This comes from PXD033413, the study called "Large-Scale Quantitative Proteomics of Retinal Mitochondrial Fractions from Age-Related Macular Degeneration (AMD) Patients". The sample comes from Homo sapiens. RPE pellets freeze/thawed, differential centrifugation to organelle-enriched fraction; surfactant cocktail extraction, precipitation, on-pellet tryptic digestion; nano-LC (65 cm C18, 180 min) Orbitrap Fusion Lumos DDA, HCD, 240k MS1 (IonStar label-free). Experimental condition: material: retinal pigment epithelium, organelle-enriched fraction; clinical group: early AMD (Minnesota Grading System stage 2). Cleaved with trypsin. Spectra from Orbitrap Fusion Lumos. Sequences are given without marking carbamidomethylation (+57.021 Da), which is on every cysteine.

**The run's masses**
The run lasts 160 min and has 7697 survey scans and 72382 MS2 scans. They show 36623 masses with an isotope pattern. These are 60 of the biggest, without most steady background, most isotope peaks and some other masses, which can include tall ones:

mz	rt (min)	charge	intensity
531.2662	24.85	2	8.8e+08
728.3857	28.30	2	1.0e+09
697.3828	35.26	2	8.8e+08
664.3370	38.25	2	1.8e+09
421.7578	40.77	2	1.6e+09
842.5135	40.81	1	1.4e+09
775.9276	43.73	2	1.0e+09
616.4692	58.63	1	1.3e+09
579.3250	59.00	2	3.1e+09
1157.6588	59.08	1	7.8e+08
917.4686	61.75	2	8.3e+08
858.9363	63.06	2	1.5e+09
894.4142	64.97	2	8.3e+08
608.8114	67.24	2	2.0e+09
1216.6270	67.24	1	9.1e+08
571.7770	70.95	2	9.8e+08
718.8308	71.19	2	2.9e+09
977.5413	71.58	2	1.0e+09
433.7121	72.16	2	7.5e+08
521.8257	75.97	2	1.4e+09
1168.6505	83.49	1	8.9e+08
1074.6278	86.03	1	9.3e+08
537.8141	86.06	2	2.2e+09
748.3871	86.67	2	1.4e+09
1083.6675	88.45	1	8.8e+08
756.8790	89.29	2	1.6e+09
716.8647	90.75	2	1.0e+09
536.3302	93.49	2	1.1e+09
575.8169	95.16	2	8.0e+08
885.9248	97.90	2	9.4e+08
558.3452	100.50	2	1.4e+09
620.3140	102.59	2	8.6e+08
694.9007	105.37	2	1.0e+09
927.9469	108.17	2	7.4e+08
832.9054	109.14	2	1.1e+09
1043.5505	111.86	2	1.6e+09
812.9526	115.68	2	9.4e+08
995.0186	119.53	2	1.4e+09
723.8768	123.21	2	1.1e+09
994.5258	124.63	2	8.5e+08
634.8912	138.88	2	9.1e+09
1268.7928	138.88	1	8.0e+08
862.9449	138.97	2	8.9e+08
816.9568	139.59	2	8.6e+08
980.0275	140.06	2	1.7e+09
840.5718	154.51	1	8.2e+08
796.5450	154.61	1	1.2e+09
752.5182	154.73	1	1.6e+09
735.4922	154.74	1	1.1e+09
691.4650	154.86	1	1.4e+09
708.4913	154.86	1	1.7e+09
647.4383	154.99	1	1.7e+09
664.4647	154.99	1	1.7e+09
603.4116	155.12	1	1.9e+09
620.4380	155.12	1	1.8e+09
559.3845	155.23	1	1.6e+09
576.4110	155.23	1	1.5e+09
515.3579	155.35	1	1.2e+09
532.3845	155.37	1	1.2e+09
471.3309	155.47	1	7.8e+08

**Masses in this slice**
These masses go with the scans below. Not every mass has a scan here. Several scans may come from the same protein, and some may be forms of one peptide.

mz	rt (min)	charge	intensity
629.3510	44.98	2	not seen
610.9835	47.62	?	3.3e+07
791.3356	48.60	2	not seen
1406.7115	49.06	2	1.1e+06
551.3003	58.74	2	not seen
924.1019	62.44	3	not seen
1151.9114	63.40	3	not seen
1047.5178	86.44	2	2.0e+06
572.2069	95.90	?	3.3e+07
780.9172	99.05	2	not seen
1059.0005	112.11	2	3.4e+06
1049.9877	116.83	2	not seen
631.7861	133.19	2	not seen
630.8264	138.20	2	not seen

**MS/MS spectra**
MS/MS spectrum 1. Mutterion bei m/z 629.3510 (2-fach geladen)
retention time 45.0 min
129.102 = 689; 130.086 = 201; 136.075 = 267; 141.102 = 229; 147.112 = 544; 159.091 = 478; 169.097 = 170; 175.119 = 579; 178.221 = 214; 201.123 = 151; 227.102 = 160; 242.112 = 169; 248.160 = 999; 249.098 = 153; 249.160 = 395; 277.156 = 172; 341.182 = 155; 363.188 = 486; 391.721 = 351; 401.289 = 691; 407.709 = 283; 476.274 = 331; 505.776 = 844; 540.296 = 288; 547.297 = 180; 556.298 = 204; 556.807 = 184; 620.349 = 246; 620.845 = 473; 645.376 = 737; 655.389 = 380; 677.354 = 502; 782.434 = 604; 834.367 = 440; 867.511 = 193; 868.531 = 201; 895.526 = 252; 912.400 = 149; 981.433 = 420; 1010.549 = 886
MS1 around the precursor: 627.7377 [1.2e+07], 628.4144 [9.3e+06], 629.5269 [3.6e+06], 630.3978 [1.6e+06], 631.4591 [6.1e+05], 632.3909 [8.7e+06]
Fragment ions: y2 (248.16); b8 (1010.55); b8++ (505.78); b5 (645.38); y1-H2O (129.10); b6 (782.43); y1 (147.11); y3 (363.19); parent-NH3++ (620.85); b6++ (391.72); y4 (476.27); b7 (895.53); parent-H2O++ (620.35); b9++ (556.30); y1-NH3 (130.09); b9-H2O++ (547.30)
Candidates, best first:
  RFELVHIDTK, 0.99
Protein: Disheveled-associated activator of morphogenesis 1 (DAAM1, Q9Y4D1)

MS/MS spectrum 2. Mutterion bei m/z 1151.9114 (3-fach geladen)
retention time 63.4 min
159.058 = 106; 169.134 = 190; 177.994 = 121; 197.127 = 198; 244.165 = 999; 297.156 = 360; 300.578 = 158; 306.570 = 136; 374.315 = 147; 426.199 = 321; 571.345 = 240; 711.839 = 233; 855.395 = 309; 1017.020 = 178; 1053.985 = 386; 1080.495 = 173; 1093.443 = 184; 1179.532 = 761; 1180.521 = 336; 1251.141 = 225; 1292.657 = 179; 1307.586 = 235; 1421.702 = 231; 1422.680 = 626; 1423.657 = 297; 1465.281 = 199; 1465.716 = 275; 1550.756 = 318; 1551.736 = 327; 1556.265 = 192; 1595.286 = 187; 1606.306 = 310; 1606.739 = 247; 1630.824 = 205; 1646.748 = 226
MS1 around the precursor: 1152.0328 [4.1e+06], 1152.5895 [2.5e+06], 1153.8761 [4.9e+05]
Fragment ions: y2 (244.17); y13 (1422.68); PAQ internal (297.16); PAQE internal (426.20); y15 (1550.76); b8 (855.40); y5 (571.35); y13++ (711.84); y28++ (1421.70); b2 (197.13); a2 (169.13); b11-H2O (1080.50)
Candidates, best first:
  VPAQESQDVSGSRPAAPLIGAPANSEDTHLVDPK, 0.60
Protein: Cyclin-dependent kinase inhibitor 1B (CDKN1B, P46527), if the peptide is right

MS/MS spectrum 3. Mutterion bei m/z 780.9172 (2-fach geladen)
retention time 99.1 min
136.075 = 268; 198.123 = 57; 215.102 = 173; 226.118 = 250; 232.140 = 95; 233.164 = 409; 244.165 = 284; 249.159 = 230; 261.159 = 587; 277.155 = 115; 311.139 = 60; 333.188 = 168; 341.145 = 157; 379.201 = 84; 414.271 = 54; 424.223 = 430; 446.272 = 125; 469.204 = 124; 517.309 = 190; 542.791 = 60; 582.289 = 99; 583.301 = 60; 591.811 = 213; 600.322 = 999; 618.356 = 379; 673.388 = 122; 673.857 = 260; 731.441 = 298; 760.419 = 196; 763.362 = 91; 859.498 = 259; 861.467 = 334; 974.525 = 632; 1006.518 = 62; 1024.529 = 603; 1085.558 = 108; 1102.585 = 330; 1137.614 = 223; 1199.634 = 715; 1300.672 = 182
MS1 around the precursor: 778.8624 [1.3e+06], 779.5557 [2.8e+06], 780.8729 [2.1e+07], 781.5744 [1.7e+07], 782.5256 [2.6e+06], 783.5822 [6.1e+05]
Fragment ions: y10 (1024.53); b2 (261.16); b3 (424.22); a2 (233.16); y9 (861.47); y2 (244.17); immonium Y (136.08); y11 (1137.61); y8 (760.42); y12 (1300.67); y7 (673.39); y10-H2O (1006.52); y4 (414.27)
Candidates, best first:
  LFYIYTSGTTGLPK, 0.99
Protein: Long-chain fatty acid transport protein 1 (SLC27A1, Q6PCB7) (or a close relative)
Likely interfering peptide: VDFPQDQLTALTGR (2+, m/z 780.90): b2 (215.10); y2 (232.14); y3 (333.19); y4 (446.27); y5 (517.31); y6 (618.36); y7 (731.44); y8 (859.50); y9 (974.53); y10 (1102.59); y11 (1199.63)

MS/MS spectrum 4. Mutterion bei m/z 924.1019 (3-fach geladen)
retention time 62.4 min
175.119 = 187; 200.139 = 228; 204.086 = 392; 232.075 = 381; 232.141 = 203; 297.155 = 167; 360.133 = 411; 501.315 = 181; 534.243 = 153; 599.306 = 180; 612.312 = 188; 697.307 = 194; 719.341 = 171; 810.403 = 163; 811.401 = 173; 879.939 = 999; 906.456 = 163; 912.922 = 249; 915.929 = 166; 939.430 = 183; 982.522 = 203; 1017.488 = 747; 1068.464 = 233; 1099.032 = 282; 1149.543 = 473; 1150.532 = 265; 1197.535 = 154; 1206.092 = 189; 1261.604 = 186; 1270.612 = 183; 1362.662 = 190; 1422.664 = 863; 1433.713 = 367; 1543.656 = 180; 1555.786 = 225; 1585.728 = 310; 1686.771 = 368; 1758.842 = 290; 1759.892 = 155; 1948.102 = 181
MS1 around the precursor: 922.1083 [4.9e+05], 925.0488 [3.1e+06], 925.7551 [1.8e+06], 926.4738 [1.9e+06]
Fragment ions: y11 (1422.66); y16++ (1017.49); y18++ (1149.54); b3 (360.13); b2 (232.08); y13 (1686.77); y12 (1585.73); y17++ (1099.03); y8 (1068.46); b13-H2O (1555.79); y5 (697.31); y19++ (1206.09); PLHTY internal (612.31); y1 (175.12); y20-NH3++ (1261.60); y7 (939.43); y4 (534.24)
Candidates, best first:
  ACQLTYPLHTYPKEEELYACQR, 0.99
Protein: Transmembrane protein 59 (TMEM59, Q9BXS4)

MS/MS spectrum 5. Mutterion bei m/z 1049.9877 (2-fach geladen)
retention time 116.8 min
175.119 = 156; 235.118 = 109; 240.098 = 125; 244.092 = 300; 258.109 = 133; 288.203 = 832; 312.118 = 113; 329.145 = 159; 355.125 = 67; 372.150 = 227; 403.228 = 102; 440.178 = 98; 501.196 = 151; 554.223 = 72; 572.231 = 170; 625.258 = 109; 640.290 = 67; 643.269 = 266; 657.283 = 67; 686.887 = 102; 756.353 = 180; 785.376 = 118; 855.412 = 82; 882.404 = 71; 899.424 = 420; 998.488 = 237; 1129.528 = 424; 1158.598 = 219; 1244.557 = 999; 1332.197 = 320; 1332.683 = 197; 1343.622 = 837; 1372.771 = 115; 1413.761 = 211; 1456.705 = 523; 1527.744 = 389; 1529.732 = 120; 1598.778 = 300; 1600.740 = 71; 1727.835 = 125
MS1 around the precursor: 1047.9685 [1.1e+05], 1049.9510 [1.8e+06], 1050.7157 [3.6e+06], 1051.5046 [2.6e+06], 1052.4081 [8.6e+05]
Fragment ions: y11 (1244.56); y12 (1343.62); y2 (288.20); y13 (1456.71); y10 (1129.53); y8 (899.42); y14 (1527.74); b2 (244.09); y15 (1598.78); b6 (643.27); y9 (998.49); b3 (372.15); b7 (756.35); b5 (572.23); QEA internal (329.15); y1 (175.12); b4 (501.20); QE internal (258.11); y16 (1727.84); QE-H2O internal (240.10); y7 (785.38); b6-H2O (625.26); y3 (403.23); b8 (855.41); b5-H2O (554.22); y8-NH3 (882.40); b3-NH3 (355.13)
Candidates, best first:
  DQQEAALVDMVND(-h2o)GVEDLR, 0.75
  DQQEAALVDMVNDGVE(-h2o)DLR, 0.10
Protein: Glutathione S-transferase P (GSTP1, P09211)

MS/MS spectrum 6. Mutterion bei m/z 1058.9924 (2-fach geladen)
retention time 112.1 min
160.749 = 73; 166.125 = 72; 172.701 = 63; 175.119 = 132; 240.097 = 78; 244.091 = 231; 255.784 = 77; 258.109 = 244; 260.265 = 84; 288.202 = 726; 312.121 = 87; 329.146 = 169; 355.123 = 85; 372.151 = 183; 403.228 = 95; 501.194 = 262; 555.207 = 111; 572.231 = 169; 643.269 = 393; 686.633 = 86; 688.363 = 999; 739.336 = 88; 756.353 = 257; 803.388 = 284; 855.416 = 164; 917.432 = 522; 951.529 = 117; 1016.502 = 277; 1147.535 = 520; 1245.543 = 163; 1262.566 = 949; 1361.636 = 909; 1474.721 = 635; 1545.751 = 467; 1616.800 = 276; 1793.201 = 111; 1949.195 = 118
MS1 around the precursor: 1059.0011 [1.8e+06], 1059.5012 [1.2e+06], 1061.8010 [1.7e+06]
Fragment ions: y6 (688.36); y11 (1262.57); y12 (1361.64); y2 (288.20); y13 (1474.72); y8 (917.43); y10 (1147.54); y14 (1545.75); b6 (643.27); y7 (803.39); y9 (1016.50); y15 (1616.80); b4 (501.19); b7 (756.35); QE internal (258.11); b2 (244.09); b3 (372.15); QEA internal (329.15); b5 (572.23); b8 (855.42); y11-NH3 (1245.54); y1 (175.12); b5-NH3 (555.21); y3 (403.23); b3-NH3 (355.12); QE-H2O internal (240.10)
Candidates, best first:
  DQQEAALVDMVNDGVEDLR, 0.99
Protein: Glutathione S-transferase P (GSTP1, P09211)

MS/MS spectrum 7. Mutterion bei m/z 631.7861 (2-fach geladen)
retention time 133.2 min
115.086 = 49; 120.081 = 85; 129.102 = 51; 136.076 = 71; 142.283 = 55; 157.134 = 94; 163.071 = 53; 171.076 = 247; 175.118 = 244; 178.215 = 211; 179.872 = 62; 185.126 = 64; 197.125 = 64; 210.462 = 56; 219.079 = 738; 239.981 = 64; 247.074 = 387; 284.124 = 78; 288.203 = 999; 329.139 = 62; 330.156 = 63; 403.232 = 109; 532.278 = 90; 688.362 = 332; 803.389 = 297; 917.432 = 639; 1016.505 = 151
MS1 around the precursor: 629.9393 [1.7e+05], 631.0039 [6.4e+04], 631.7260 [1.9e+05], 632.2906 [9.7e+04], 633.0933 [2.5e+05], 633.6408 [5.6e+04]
Against scan 6, the neutral mass is about 854.41 Da lighter. Recurring here: scan 6's y1, y2, y3, y6, y7, y8 and y9.
Fragment ions: y2 (288.20); a2 (219.08); y8 (917.43); b2 (247.07); y6 (688.36); y7 (803.39); y1 (175.12); y9 (1016.51); y3 (403.23); y4 (532.28)
Candidates, best first:
  DMVNDGVEDLR, 0.99
Protein: Glutathione S-transferase P (GSTP1, P09211)

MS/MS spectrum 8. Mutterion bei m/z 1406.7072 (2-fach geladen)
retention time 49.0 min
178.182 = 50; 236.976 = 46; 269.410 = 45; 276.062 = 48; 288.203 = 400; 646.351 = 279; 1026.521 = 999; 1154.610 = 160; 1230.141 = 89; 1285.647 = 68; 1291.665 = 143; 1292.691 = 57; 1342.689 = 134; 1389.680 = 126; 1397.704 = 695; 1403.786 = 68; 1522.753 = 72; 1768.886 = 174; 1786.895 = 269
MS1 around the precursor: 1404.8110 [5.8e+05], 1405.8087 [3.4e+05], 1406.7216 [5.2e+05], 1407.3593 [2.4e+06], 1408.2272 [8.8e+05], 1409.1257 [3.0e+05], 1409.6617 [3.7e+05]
Fragment ions: y10 (1026.52); parent-H2O++ (1397.70); y2 (288.20); y6 (646.35); b16 (1786.90); b16-H2O (1768.89); y11 (1154.61); y12 (1291.67)
Candidates, best first:
  EPQPEVAAAEEEKLHKPPADSGVDLR, 0.60
Protein: Monocarboxylate transporter 4 (SLC16A3, O15427), if the peptide is right

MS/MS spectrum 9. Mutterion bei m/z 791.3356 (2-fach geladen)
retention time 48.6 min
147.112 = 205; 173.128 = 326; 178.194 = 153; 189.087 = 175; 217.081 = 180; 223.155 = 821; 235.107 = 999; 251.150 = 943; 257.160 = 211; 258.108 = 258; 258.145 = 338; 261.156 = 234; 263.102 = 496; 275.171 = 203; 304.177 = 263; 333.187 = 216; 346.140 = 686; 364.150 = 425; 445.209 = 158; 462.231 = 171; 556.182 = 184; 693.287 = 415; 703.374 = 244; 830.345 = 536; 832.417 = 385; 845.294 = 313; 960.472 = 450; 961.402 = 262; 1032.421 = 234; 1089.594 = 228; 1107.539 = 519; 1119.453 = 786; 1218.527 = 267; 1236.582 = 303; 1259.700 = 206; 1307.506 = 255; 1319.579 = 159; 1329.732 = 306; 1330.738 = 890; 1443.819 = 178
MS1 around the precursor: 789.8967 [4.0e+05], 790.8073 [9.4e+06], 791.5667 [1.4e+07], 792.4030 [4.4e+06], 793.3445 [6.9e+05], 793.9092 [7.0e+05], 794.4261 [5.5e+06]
Fragment ions: a2 (235.11); y10 (1119.45); b3-H2O (346.14); y7 (830.35); b2 (263.10); b3 (364.15); y6 (693.29); y2-NH3 (258.15); y11 (1218.53); b12 (1307.51); y9 (1032.42); y2-H2O (257.16); y1 (147.11); y2 (275.17); y12 (1319.58); b4-H2O (445.21)
Candidates, best first:
  DFTVSAMHGDMDQK, 0.99
Protein: Eukaryotic initiation factor 4A-I (EIF4A1, P60842)
Likely interfering peptide: SEQEFQEQLESAR (2+, m/z 790.86): b2 (217.08); y3 (333.19); y4 (462.23); y6 (703.37); y7 (832.42); y8 (960.47); y9 (1107.54); y10 (1236.58)

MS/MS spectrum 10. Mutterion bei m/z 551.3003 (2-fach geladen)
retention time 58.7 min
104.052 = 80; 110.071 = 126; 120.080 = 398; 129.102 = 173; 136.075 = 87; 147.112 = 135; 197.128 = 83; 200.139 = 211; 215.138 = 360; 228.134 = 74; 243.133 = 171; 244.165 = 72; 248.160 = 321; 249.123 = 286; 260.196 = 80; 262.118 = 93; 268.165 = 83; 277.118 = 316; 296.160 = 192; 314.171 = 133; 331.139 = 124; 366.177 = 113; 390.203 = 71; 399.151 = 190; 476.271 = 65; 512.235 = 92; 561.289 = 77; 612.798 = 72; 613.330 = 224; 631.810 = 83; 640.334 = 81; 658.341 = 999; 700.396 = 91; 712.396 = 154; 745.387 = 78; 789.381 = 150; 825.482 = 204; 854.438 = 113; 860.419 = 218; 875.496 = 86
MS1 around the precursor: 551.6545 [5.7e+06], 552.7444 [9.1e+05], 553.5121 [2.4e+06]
Relative to scan 1, the neutral mass is about 156.10 Da lighter. Shared peaks include that scan's y1, y2 and y4. Shifted by that mass: that scan's b8 to 854.44 (b7 here).
Fragment ions: immonium F (120.08); y2 (248.16); b2 (277.12); a2 (249.12); y5 (613.33); y7 (825.48); y1-H2O (129.10); y6 (712.40); y1 (147.11); immonium H (110.07); HID internal (366.18); b7 (854.44); b3 (390.20); y4 (476.27)
Candidates, best first:
  FELVHIDTK, 0.99
Protein: Disheveled-associated activator of morphogenesis 1 (DAAM1, Q9Y4D1)
Likely interfering peptide: ELAMPGEDLK (2+, m/z 551.77): b2 (243.13); y2 (260.20); b3 (314.17); y5 (561.29); y6 (658.34); y7 (789.38); y8 (860.42)

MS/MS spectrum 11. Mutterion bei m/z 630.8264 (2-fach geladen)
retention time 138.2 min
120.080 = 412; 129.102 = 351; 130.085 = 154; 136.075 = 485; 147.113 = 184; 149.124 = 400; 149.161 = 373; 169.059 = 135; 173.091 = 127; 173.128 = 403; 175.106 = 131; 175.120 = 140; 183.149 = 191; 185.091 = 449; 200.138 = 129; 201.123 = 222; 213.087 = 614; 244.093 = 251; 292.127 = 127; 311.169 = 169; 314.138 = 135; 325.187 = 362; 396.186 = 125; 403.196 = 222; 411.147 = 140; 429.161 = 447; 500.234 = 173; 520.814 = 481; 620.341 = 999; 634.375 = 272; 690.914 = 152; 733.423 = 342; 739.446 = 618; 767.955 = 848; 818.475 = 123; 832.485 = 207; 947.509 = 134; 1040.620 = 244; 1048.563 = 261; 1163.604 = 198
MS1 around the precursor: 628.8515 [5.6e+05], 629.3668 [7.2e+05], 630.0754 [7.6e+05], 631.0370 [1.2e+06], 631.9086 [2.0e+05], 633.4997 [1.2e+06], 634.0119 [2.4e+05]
Fragment ions: y6 (620.34); b2 (213.09); a2 (185.09); b4 (429.16); immonium F (120.08); y1-H2O (129.10); y7 (733.42); y10 (1048.56); y2-NH3 (201.12); PSFA internal (403.20); y8 (832.49); y11 (1163.60); y1 (147.11); y1-NH3 (130.09); b4-H2O (411.15); b3 (314.14); y9 (947.51); y2-H2O (200.14)
Candidates, best first:
  PDTDVLPSFAAK, 0.99
Protein: Long-chain-fatty-acid--CoA ligase 5 (ACSL5, Q9ULC5)

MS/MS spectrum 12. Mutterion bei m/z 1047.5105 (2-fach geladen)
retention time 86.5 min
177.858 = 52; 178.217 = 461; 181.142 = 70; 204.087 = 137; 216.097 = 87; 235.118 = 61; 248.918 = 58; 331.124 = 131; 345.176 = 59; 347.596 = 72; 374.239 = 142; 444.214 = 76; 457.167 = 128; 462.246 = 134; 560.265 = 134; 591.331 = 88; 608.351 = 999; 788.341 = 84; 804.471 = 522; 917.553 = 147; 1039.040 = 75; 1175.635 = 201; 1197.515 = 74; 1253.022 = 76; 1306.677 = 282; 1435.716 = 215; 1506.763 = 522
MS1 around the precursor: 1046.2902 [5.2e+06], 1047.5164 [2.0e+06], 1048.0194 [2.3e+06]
Fragment ions: y5 (608.35); y7 (804.47); y13 (1506.76); y11 (1306.68); y12 (1435.72); y10 (1175.64); y8 (917.55); y3 (374.24); PHNI internal (462.25); b3 (331.12); b5-H2O (457.17); y5-NH3 (591.33); b2 (216.10); b8 (788.34); PH internal (235.12)
Candidates, best first:
  SQDSGIAEMEELPVPHNIK, 0.99
Protein: Phytanoyl-CoA hydroxylase-interacting protein-like (PHYHIPL, Q96FC7)

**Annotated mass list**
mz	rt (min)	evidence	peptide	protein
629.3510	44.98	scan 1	RFELVHIDTK	DAAM1
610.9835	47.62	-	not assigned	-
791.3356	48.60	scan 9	DFTVSAMHGDMDQK	EIF4A1
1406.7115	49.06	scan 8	EPQPEVAAAEEEKLHKPPADSGVDLR (uncertain)	SLC16A3, if the peptide is right
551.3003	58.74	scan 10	FELVHIDTK	DAAM1
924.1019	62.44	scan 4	ACQLTYPLHTYPKEEELYACQR	TMEM59
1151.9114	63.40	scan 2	VPAQESQDVSGSRPAAPLIGAPANSEDTHLVDPK (uncertain)	CDKN1B, if the peptide is right
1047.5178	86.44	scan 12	SQDSGIAEMEELPVPHNIK	PHYHIPL
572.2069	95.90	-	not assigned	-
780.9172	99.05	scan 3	LFYIYTSGTTGLPK	SLC27A1 (or a close relative)
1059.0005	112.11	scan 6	DQQEAALVDMVNDGVEDLR	GSTP1
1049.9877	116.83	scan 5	DQQEAALVDMVND(-h2o)GVEDLR (site uncertain)	GSTP1
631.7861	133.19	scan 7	DMVNDGVEDLR	GSTP1
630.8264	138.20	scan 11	PDTDVLPSFAAK	ACSL5

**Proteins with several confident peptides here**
- Scans 1 and 10: 2 peptides of Disheveled-associated activator of morphogenesis 1 (DAAM1, Q9Y4D1). These scans cover residues 349-358 of its 1078 residues.
- Scans 5, 6 and 7: 2 peptides of Glutathione S-transferase P (GSTP1, P09211). These scans cover residues 83-101 of its 210 residues.